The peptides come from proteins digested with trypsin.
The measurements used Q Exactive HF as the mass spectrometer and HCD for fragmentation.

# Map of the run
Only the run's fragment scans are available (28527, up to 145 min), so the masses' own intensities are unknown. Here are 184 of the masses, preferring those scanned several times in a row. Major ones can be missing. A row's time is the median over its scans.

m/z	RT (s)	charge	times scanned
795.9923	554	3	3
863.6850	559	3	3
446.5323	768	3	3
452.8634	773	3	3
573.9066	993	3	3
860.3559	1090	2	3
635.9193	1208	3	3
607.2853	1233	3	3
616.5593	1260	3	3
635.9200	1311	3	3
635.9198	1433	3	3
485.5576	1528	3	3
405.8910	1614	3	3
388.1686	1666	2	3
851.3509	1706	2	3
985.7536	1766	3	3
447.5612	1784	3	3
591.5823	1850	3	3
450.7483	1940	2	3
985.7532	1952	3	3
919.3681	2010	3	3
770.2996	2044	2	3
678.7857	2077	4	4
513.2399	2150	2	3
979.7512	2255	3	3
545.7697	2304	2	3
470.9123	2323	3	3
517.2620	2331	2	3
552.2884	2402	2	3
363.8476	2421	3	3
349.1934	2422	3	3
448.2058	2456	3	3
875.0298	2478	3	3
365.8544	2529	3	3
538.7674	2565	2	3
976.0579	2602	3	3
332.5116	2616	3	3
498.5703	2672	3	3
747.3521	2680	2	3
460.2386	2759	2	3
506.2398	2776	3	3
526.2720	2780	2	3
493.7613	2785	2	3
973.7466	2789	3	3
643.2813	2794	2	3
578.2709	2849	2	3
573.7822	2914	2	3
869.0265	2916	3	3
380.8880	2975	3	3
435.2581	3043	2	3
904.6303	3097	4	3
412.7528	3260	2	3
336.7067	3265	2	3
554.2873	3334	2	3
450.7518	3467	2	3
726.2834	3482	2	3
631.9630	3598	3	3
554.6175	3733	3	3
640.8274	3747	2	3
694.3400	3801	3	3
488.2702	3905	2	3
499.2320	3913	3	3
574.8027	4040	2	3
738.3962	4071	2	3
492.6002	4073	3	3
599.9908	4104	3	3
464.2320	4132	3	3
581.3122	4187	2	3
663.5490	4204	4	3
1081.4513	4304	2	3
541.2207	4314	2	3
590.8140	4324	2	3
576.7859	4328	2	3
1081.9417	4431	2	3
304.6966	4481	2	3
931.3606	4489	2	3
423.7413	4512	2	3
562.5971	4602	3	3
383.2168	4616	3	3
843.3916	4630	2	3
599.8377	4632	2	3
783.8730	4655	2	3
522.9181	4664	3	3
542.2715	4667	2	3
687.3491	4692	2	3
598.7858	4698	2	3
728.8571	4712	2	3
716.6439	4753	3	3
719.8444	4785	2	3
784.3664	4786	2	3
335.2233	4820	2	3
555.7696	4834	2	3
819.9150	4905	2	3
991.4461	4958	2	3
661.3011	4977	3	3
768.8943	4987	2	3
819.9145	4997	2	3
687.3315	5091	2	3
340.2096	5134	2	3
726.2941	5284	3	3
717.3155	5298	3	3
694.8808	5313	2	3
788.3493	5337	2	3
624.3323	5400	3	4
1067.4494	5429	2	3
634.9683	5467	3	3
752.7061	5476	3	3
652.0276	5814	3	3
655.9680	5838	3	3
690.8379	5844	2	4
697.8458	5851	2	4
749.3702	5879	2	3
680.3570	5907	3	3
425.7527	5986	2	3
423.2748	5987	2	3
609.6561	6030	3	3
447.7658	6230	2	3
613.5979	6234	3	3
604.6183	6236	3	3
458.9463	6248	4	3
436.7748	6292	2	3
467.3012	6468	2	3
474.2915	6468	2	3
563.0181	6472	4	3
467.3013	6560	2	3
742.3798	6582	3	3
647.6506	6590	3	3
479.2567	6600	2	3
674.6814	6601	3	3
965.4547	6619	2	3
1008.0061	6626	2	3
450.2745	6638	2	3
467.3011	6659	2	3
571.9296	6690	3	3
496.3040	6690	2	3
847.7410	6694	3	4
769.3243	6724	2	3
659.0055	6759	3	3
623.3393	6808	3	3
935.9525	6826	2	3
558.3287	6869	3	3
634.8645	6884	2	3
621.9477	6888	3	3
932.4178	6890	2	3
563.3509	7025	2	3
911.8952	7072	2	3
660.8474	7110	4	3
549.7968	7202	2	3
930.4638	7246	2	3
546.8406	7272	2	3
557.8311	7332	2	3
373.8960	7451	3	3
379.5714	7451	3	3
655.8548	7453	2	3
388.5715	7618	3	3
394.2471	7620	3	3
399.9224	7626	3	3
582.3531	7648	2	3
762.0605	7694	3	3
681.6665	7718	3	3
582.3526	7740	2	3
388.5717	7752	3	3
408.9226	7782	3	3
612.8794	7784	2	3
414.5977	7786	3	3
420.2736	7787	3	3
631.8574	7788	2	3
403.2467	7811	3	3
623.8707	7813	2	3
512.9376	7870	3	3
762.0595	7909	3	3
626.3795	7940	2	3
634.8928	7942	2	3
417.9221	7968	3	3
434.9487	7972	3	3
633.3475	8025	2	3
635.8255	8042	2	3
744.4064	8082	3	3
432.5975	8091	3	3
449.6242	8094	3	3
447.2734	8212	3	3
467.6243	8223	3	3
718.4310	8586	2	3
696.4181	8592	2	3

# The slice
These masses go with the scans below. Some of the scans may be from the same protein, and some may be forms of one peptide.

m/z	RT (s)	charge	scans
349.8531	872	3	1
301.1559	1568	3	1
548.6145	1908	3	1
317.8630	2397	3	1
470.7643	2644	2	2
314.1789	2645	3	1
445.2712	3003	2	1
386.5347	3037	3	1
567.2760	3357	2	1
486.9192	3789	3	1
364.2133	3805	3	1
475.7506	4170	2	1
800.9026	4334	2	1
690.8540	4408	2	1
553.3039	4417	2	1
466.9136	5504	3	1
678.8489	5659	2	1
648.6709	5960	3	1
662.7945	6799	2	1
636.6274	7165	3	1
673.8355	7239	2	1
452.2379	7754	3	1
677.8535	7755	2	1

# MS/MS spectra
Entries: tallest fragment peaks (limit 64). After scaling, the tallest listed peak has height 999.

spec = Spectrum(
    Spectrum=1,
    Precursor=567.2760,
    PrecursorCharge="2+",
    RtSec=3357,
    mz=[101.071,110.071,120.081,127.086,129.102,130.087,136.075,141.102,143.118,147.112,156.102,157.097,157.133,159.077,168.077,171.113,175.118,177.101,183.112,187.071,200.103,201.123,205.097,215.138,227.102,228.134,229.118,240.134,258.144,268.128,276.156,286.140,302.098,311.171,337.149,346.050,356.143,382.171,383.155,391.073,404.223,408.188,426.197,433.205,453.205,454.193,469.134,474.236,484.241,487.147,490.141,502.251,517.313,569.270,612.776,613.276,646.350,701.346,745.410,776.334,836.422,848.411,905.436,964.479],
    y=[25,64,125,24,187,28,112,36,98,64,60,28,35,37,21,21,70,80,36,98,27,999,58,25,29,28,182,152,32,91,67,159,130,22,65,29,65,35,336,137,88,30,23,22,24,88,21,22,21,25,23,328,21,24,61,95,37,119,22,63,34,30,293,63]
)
Sequence: DIGFAQPEEK (0.99)
Marked peaks: imm. Q (101.071), imm. F (120.081), y1-H2O (129.102), y1-NH3 (130.087), internal IG-CO (143.118), y1 (147.112), internal IG (171.113), internal GF-CO (177.101), internal AQ (200.103), a2 (201.123), internal GF (205.097), internal PE (227.102), b2 (229.118), a3 (258.144), b3-H2O (268.128), y2 (276.156), b3 (286.140), internal PEE (356.143), internal AQPE (426.197), b4 (433.205), y4-H2O (484.241), y4 (502.251), y5-NH3 (613.276), y6 (701.346), y7 (848.411), y8 (905.436)

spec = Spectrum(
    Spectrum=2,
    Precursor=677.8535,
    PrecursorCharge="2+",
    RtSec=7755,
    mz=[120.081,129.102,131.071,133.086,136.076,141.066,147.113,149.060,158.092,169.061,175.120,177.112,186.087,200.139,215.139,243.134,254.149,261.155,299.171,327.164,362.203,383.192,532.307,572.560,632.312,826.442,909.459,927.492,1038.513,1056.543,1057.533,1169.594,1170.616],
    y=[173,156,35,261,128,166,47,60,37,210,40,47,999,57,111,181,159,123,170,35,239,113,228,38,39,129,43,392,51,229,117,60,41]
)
Sequence: ANLETFFGLTNK (0.99)
Marked peaks: imm. F (120.081), y1-H2O (129.102), y1 (147.113), a2 (158.092), b2-NH3 (169.061), b2 (186.087), internal LT (215.139), internal LE (243.134), y2 (261.155), b3 (299.171), y3 (362.203), y5 (532.307), y7 (826.442), y8 (927.492), y9 (1056.543)

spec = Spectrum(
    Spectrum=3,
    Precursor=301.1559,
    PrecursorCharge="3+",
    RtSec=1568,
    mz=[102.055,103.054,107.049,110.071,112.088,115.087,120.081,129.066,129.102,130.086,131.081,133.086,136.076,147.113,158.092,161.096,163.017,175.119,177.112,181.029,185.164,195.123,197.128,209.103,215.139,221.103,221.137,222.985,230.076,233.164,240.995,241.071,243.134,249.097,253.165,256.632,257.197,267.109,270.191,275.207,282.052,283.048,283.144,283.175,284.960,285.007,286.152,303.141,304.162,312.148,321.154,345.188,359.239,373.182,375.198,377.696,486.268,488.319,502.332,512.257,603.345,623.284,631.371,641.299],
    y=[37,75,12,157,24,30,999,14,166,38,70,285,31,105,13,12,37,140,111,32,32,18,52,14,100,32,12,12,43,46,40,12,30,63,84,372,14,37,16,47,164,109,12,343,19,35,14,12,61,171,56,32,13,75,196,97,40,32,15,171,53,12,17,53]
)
Sequence: FLEHAER (0.99)
Marked peaks: imm. E (102.055), imm. H (110.071), imm. R-NH3 (112.088), imm. F (120.081), y1-NH3 (158.092), y1 (175.119), internal HA (209.103), internal LE-CO (215.139), a2 (233.164), internal LE (243.134), internal EH-H2O (249.097), y4++ (256.632), internal EH (267.109), y2-H2O (286.152), y2 (304.162), y5-H2O++ (312.148), y5++ (321.154), y3 (375.198), y6++ (377.696), y4 (512.257), y5-H2O (623.284), y5 (641.299)

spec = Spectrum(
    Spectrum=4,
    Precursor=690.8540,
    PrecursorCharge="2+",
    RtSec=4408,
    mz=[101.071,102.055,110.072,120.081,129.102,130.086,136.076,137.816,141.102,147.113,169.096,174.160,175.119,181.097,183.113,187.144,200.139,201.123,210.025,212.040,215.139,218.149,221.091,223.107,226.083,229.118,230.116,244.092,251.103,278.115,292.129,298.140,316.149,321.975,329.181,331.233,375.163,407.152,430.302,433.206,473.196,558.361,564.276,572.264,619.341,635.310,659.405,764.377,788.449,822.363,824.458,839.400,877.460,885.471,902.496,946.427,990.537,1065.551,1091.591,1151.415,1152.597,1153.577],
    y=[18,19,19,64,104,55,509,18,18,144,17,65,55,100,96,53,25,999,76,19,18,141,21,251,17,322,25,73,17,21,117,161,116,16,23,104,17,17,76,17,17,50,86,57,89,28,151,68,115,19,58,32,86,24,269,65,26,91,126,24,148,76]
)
Sequence: DLSYNETQVLAK (0.99)
Marked peaks: imm. Q (101.071), imm. E (102.055), y1-H2O (129.102), y1-NH3 (130.086), imm. Y (136.076), y1 (147.113), y2-H2O (200.139), a2 (201.123), y2 (218.149), internal SY-CO (223.107), internal NE-H2O (226.083), b2 (229.118), internal NE (244.092), internal SY (251.103), internal YN (278.115), b3-H2O (298.140), b3 (316.149), internal TQV (329.181), y3 (331.233), internal YNE (407.152), y4 (430.302), internal NETQ (473.196), y5 (558.361), y6 (659.405), y7 (788.449), y8-NH3 (885.471), y8 (902.496), y9 (1065.551), y10 (1152.597)

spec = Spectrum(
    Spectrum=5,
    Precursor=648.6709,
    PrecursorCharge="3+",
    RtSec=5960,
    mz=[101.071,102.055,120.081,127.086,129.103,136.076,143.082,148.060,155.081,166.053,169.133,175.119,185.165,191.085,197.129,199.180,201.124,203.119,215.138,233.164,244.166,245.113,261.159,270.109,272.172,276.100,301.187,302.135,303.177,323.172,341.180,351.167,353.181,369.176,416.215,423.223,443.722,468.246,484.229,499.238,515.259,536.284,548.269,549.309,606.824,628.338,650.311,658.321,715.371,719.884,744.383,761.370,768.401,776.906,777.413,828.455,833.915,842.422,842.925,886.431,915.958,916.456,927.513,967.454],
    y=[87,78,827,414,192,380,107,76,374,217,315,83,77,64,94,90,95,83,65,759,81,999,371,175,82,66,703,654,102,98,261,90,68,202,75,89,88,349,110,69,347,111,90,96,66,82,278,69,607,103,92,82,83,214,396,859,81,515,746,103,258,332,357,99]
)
Sequence: IFMNNLDRPVNITN[Deamidated]GPK (0.95)
Marked peaks: imm. F (120.081), y1-H2O (129.103), a2 (233.164), y2 (244.166), b2 (261.159), internal N[Deamidated]GP (270.109), y3 (301.187), y4 (416.215), b6-H2O (715.371), y13++ (719.884), y7 (744.383), y14-NH3++ (768.401), y14++ (776.906), y14++ isotope (777.413), y15-NH3++ (833.915), y15++ (842.422), y15++ isotope (842.925), y16++ (915.958), y16++ isotope (916.456)

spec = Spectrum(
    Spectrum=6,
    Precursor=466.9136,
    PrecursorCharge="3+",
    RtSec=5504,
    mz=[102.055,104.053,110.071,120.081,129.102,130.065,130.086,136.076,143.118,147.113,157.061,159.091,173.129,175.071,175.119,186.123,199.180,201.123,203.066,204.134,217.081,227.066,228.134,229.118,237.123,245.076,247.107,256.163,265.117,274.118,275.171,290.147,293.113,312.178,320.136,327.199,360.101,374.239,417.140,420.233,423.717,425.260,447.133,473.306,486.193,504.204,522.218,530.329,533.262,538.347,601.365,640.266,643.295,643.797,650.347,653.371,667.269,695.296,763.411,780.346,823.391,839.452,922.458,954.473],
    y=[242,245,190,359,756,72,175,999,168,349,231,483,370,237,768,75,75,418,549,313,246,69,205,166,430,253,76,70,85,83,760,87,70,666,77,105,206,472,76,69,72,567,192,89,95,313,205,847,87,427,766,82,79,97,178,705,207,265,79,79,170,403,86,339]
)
Sequence: TYEGAYLAGVVAGK (0.99)
Marked peaks: imm. E (102.055), y1-H2O (129.102), y1-NH3 (130.086), imm. Y (136.076), y1 (147.113), y2-H2O (186.123), y2 (204.134), internal AGV (228.134), a2 (237.123), b2-H2O (247.107), internal GVV (256.163), b2 (265.117), y3 (275.171), y4 (374.239), y5 (473.306), b5-H2O (504.204), b5 (522.218), y6 (530.329), y7 (601.365), b6-H2O (667.269)

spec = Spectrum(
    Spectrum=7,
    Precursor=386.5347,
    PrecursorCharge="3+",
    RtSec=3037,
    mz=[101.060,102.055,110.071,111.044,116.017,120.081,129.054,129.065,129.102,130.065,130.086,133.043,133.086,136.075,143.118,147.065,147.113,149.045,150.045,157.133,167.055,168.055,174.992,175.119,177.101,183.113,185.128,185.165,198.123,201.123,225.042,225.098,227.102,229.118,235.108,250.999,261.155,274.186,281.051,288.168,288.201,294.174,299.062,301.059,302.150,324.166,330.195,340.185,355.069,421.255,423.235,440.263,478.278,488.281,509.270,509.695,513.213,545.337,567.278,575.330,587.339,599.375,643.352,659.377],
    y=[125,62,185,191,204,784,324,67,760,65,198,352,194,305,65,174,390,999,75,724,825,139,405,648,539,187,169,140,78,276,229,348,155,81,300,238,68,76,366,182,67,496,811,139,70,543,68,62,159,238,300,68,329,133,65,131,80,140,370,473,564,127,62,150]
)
Sequence: SHVVC[Carbamidomethyl]PGFVR (0.99)
Marked peaks: imm. H (110.071), imm. F (120.081), imm. C(cam) (133.043), y1 (175.119), b2 (225.098), y2 (274.186), y5++ (288.168), internal PGF (302.150), b3 (324.166), y3 (421.255), b4 (423.235), y4 (478.278), y5 (575.330)

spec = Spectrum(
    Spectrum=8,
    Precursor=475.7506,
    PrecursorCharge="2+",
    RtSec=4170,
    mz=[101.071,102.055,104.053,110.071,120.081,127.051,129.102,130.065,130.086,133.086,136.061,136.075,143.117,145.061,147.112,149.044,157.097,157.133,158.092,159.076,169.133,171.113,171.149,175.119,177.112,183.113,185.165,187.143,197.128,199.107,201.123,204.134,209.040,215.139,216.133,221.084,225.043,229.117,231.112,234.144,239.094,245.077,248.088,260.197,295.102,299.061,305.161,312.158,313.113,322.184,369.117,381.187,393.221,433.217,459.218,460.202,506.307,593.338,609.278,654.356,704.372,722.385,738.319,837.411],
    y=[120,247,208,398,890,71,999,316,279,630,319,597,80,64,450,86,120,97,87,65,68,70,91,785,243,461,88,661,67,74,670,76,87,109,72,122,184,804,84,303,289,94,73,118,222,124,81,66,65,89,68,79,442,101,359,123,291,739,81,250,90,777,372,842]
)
Sequence: LDESIAFR (0.99)
Marked peaks: imm. E (102.055), imm. F (120.081), y1-NH3 (158.092), y1 (175.119), a2 (201.123), b2 (229.117), y2-NH3 (305.161), y2 (322.184), y3 (393.221), y4 (506.307), y5 (593.338), y6-H2O (704.372), y6 (722.385), y7 (837.411)

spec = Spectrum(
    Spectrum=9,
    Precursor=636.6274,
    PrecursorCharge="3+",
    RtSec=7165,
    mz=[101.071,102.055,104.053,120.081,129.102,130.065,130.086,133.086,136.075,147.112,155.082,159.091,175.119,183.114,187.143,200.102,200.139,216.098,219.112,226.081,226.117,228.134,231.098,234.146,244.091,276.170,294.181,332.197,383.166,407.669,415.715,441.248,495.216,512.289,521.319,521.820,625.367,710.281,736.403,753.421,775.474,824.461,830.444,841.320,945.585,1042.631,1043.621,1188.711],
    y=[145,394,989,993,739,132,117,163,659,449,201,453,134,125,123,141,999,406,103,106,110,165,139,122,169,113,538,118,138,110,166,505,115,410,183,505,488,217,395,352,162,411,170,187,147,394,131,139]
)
Sequence: MGDKDYMNEAQLAFFK (0.99)
Marked peaks: imm. Q (101.071), imm. E (102.055), imm. M (104.053), imm. F (120.081), y1-H2O (129.102), y1-NH3 (130.086), imm. Y (136.075), y1 (147.112), internal AQ (200.102), internal NE-CO (216.098), internal AF (219.112), internal NE-H2O (226.081), internal NE (244.091), y2-H2O (276.170), y2 (294.181), internal LAF (332.197), y3 (441.248), y4 (512.289), y5 (625.367), b6 (710.281), y6-NH3 (736.403), y6 (753.421), y7 (824.461), b7 (841.320)

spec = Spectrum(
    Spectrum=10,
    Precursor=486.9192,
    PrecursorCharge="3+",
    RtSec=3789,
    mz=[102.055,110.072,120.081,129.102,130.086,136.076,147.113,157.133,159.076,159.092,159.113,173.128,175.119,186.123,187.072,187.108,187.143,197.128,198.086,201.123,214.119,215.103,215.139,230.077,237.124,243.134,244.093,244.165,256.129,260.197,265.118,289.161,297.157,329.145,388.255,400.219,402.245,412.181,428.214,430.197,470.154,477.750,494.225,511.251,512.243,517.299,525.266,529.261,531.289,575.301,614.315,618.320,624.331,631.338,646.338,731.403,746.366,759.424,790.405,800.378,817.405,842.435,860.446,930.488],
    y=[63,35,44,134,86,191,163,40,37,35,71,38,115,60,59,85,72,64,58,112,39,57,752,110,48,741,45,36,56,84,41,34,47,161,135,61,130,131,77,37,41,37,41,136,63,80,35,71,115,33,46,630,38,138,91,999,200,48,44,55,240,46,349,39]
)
Sequence: VDNVTIADNEGALK (0.99)
Marked peaks: imm. E (102.055), y1-H2O (129.102), y1-NH3 (130.086), y1 (147.113), a2 (187.108), b2 (215.103), y2 (260.197), b3 (329.145), y4 (388.255), a4 (400.219), b4 (428.214), b5-H2O (511.251), y5 (517.299), b5 (529.261), y6-NH3 (614.315), b6-H2O (624.331), y6 (631.338), y7 (746.366), y8-NH3 (800.378), y8 (817.405), y9 (930.488)

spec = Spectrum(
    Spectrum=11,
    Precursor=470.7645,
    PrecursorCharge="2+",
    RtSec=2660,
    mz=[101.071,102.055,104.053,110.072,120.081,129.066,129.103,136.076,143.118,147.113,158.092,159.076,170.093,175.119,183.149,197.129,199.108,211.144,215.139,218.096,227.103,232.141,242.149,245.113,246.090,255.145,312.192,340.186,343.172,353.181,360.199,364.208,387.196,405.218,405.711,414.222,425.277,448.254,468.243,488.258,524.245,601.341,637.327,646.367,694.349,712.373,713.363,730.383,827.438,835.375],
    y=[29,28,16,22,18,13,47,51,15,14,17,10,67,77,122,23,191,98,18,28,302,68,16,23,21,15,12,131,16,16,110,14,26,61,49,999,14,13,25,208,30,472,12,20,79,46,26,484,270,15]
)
Sequence: IPELQQGR (0.99)
Marked peaks: imm. Q (101.071), imm. E (102.055), y1-NH3 (158.092), y1 (175.119), a2 (183.149), internal PE-CO (199.108), b2 (211.144), internal PE (227.103), y2 (232.141), internal LQ (242.149), a3 (312.192), b3 (340.186), y3-NH3 (343.172), y3 (360.199), y7-H2O++ (405.218), y7-NH3++ (405.711), y7++ (414.222), internal PELQ (468.243), y4 (488.258), y5 (601.341), y6-H2O (712.373), y6-NH3 (713.363), y6 (730.383), y7 (827.438)

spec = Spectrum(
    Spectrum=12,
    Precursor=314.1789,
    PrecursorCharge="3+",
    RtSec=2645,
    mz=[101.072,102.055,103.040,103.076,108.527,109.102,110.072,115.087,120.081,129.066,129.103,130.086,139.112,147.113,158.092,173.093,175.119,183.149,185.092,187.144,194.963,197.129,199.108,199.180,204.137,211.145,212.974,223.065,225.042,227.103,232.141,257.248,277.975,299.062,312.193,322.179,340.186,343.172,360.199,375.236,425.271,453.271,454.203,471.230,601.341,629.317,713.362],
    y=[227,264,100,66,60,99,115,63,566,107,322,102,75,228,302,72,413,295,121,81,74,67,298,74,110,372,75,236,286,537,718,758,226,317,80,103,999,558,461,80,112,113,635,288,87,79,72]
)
Same neutral mass as scan 11, at another charge and at about the same time. Recurring here: that scan's b2, b3, y1, y2, y3 and y5.
Sequence: IPELQQGR (0.99)
Marked peaks: imm. Q (101.072), imm. E (102.055), y1-NH3 (158.092), y1 (175.119), a2 (183.149), internal PE-CO (199.108), b2 (211.145), internal PE (227.103), y2 (232.141), a3 (312.193), b3-H2O (322.179), b3 (340.186), y3-NH3 (343.172), y3 (360.199), b4 (453.271), y4-NH3 (471.230), y5 (601.341), y6-NH3 (713.362)

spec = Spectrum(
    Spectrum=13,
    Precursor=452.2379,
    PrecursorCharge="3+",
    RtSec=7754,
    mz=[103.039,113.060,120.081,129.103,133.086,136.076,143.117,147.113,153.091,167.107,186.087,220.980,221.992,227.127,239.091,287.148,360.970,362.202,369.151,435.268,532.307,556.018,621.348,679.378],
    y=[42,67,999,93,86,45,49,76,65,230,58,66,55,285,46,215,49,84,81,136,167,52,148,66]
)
The same neutral mass as scan 2, at another charge and at about the same time. Recurring here: scan 2's b2, y1, y3 and y5.
Sequence: ANLETFFGLTNK (0.90)
Marked peaks: imm. F (120.081), y1-H2O (129.103), y1 (147.113), b2 (186.087), y3 (362.202), y5 (532.307), y6 (679.378)

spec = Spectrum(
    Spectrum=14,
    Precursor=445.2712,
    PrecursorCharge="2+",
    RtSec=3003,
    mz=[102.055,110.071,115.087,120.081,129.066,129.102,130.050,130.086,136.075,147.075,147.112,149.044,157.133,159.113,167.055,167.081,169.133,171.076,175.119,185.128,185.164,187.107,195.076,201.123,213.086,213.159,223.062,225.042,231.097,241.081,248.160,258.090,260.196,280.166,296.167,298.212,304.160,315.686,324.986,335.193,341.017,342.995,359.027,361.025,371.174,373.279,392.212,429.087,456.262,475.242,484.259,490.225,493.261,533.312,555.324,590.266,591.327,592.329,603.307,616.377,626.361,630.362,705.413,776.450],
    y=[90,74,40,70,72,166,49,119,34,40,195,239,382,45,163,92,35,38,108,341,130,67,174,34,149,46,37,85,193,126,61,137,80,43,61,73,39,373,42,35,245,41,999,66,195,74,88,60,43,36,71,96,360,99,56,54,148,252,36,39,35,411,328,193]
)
Sequence: LALVTGSTK (0.99)
Marked peaks: y1-H2O (129.102), y1-NH3 (130.086), y1 (147.112), a2 (157.133), b2 (185.128), y2 (248.160), b3 (298.212), y3 (335.193), y4 (392.212), y5 (493.261), y6 (592.329), y7 (705.413), y8 (776.450)

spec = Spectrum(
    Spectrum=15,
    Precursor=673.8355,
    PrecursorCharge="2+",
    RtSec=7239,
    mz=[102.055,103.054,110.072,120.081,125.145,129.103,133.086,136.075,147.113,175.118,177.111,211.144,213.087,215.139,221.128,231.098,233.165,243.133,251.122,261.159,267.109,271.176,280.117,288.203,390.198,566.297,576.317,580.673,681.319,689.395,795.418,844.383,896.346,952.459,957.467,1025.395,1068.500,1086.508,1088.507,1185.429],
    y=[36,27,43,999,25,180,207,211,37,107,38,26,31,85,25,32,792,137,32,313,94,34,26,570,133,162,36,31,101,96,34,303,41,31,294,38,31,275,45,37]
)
Sequence: FLELYDYDIR (0.99)
Marked peaks: imm. E (102.055), imm. F (120.081), imm. Y (136.075), y1 (175.118), internal LE-CO (215.139), a2 (233.165), internal LE (243.133), b2 (261.159), y2-NH3 (271.176), y2 (288.203), b3 (390.198), y4 (566.297), y5 (681.319), y6 (844.383), y7 (957.467), y8-H2O (1068.500), y8 (1086.508)

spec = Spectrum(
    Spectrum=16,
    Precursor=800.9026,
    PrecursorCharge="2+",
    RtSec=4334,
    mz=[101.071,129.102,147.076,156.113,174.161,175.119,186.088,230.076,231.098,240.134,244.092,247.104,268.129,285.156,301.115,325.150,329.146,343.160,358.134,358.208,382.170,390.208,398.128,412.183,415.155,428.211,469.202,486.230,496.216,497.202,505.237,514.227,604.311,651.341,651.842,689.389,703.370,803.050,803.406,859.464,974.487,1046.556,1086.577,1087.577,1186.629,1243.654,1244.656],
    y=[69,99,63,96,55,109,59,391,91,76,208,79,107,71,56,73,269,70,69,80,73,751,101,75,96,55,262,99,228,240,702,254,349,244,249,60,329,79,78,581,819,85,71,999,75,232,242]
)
Sequence: GGDQGVIDGVVVN[Deamidated]GSAR (0.99)
Marked peaks: imm. Q (101.071), y1 (175.119), internal QG (186.088), b3 (230.076), internal DQ (244.092), internal QGV (285.156), internal GDQ (301.115), b4 (358.134), y4 (390.208), b5-NH3 (398.128), b5 (415.155), a6 (486.230), b6-H2O (496.216), b6-NH3 (497.202), y5 (505.237), b6 (514.227), y6 (604.311), y7 (703.370), y9 (859.464), y10 (974.487), y11 (1087.577), y12 (1186.629), y13 (1243.654), y13 isotope (1244.656)

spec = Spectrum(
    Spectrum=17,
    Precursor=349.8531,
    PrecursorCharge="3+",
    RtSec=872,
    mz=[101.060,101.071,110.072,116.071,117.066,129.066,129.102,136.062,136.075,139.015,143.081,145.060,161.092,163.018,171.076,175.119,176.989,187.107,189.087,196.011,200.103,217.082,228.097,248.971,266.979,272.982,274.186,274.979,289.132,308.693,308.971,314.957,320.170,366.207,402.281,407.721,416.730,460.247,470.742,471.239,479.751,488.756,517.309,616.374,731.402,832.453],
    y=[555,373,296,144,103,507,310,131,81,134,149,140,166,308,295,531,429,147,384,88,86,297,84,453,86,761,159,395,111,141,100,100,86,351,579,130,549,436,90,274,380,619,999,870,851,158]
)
Sequence: AGSTDVDKVR (0.99)
Marked peaks: a2 (101.071), internal GS-CO (117.066), b2 (129.066), internal GS (145.060), internal ST-CO (161.092), internal ST-H2O (171.076), y1 (175.119), internal ST (189.087), internal TD (217.082), y2 (274.186), y5++ (308.693), y6++ (366.207), y3 (402.281), y7-H2O++ (407.721), y7++ (416.730), y8++ (460.247), y9-H2O++ (479.751), y9++ (488.756), y4 (517.309), y5 (616.374), y6 (731.402), y7 (832.453)

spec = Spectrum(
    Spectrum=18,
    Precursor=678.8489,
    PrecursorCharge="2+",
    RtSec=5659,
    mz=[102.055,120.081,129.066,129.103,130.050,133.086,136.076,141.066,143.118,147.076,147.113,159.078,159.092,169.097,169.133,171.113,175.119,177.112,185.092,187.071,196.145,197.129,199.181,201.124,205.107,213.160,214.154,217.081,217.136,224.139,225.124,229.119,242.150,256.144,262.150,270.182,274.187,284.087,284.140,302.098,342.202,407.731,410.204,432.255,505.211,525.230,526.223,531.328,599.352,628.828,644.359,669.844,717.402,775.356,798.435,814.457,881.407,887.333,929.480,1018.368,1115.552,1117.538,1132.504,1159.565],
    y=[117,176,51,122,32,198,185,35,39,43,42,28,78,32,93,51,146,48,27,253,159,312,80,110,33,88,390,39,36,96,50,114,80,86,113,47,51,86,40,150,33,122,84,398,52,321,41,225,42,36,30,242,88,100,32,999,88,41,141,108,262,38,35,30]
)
Sequence: QLGEDPWVGISR (0.99)
Marked peaks: imm. E (102.055), internal LG-CO (143.118), internal GE-CO (159.078), imm. W (159.092), internal LG (171.113), y1 (175.119), internal GE (187.071), internal IS (201.124), a2 (214.154), b2-H2O (224.139), b2-NH3 (225.124), b2 (242.150), internal PW-CO (256.144), y2 (262.150), internal VGI (270.182), internal GED-H2O (284.087), internal PW (284.140), internal GED (302.098), y7++ (407.731), b4-H2O (410.204), y4 (432.255), b5-H2O (525.230), y5 (531.328), parent-H2O++ (669.844), y6 (717.402), y7 (814.457), y8 (929.480), y10 (1115.552)

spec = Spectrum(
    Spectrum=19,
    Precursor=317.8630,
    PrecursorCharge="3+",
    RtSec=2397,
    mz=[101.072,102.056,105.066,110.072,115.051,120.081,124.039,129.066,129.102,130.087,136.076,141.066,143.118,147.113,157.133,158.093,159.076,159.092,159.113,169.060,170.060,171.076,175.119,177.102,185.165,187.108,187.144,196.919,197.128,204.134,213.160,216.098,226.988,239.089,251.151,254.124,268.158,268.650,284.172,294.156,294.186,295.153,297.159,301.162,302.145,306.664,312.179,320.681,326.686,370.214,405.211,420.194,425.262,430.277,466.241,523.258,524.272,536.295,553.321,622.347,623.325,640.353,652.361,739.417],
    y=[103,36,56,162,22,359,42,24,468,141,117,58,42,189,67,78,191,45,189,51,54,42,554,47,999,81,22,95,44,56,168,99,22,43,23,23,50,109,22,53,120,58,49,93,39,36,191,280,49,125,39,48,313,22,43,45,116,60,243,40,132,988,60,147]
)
Sequence: VIVSQLHR (0.99)
Marked peaks: imm. Q (101.072), imm. H (110.072), y1-NH3 (158.093), internal VS-CO (159.113), y1 (175.119), a2 (185.165), internal VS (187.108), b2 (213.160), internal SQ (216.098), internal LH (251.151), y4-NH3++ (268.650), y2-NH3 (295.153), y2 (312.179), y5++ (320.681), y6++ (370.214), y3 (425.262), internal SQLH (466.241), y4-NH3 (536.295), y4 (553.321), y5-H2O (622.347), y5-NH3 (623.325), y5 (640.353), y6 (739.417)

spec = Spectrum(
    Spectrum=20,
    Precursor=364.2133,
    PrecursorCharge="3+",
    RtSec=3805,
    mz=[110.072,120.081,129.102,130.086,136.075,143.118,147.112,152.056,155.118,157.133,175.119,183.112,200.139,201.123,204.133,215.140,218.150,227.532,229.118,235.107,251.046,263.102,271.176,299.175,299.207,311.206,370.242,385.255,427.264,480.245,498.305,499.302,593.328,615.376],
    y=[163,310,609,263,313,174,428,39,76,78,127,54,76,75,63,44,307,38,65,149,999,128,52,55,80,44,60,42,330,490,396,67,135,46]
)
Sequence: KAVAGALDFAK (0.99)
Marked peaks: imm. F (120.081), y1-H2O (129.102), y1-NH3 (130.086), y1 (147.112), y3++ (183.112), b2 (200.139), y2-NH3 (201.123), y2 (218.150), internal LD (229.118), internal DF-CO (235.107), internal DF (263.102), b3 (299.207), b4 (370.242), b5 (427.264), y4 (480.245), b6 (498.305), y5 (593.328)

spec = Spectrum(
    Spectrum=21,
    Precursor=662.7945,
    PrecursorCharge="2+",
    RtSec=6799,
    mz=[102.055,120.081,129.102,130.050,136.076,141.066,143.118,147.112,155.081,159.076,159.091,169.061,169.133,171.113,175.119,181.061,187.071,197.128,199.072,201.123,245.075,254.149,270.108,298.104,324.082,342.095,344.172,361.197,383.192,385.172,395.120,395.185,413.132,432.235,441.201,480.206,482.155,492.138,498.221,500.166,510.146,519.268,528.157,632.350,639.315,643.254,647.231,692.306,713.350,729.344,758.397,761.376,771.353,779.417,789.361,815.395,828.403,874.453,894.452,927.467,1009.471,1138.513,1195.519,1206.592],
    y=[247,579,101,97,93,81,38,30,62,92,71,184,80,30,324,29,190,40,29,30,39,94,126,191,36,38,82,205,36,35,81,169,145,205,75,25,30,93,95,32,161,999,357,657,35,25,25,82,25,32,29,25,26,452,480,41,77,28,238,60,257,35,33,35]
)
Sequence: EGEDDFLSAWR (0.99)
Marked peaks: a1 (102.055), imm. F (120.081), a2 (159.076), imm. W (159.091), b2-H2O (169.061), y1 (175.119), b2 (187.071), internal LS (201.123), internal ED (245.075), b3-H2O (298.104), y2-NH3 (344.172), y2 (361.197), b4-H2O (413.132), y3 (432.235), y4 (519.268), b5-H2O (528.157), y5 (632.350), y6 (779.417), y7 (894.452), y8 (1009.471), y9 (1138.513)

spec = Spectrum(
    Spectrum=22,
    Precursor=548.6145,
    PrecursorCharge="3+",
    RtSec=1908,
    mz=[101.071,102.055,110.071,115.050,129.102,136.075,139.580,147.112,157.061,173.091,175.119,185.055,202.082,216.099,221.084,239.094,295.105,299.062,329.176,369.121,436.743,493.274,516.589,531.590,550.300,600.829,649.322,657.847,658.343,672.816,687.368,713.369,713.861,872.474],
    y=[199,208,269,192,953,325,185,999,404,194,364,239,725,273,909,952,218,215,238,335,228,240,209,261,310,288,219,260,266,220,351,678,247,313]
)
Sequence: SNQNTNINQRPMVK (0.90)
Marked peaks: imm. Q (101.071), y1-H2O (129.102), y1 (147.112), b2-NH3 (185.055), b2 (202.082), y7++ (436.743), y9++ (550.300), y10++ (600.829), y11++ (657.847), y11++ isotope (658.343), y12-NH3++ (713.369), y7 (872.474)

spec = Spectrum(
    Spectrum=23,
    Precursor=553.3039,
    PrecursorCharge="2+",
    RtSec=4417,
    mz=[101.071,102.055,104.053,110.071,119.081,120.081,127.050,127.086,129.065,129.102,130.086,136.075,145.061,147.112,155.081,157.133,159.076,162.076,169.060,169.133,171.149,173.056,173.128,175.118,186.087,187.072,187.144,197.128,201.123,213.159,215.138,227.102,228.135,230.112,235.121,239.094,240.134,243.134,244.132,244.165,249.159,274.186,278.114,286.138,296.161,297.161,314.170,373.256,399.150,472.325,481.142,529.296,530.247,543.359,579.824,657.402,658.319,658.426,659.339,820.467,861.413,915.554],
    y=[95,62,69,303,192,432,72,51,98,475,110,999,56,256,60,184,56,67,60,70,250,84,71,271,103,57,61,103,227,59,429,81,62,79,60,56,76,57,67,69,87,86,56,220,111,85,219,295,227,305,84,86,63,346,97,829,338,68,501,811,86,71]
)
Sequence: GDIYNAVVVR (0.99)
Marked peaks: imm. Y (136.075), a2 (145.061), b2 (173.056), y1 (175.118), y2 (274.186), b3 (286.138), y3 (373.256), y4 (472.325), y5 (543.359), y6 (657.402), y7 (820.467)

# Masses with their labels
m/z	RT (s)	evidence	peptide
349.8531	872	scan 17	AGSTDVDKVR
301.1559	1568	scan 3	FLEHAER
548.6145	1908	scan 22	SNQNTNINQRPMVK
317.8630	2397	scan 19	VIVSQLHR
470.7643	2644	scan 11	IPELQQGR
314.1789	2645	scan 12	IPELQQGR
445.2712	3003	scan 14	LALVTGSTK
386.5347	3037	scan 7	SHVVC[Carbamidomethyl]PGFVR
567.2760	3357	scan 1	DIGFAQPEEK
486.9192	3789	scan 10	VDNVTIADNEGALK
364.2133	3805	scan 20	KAVAGALDFAK
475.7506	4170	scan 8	LDESIAFR
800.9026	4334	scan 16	GGDQGVIDGVVVN[Deamidated]GSAR
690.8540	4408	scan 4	DLSYNETQVLAK
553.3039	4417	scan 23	GDIYNAVVVR
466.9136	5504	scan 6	TYEGAYLAGVVAGK
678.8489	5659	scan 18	QLGEDPWVGISR
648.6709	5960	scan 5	IFMNNLDRPVNITN[Deamidated]GPK
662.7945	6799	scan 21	EGEDDFLSAWR
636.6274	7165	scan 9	MGDKDYMNEAQLAFFK
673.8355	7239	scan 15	FLELYDYDIR
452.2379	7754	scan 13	ANLETFFGLTNK
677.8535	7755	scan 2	ANLETFFGLTNK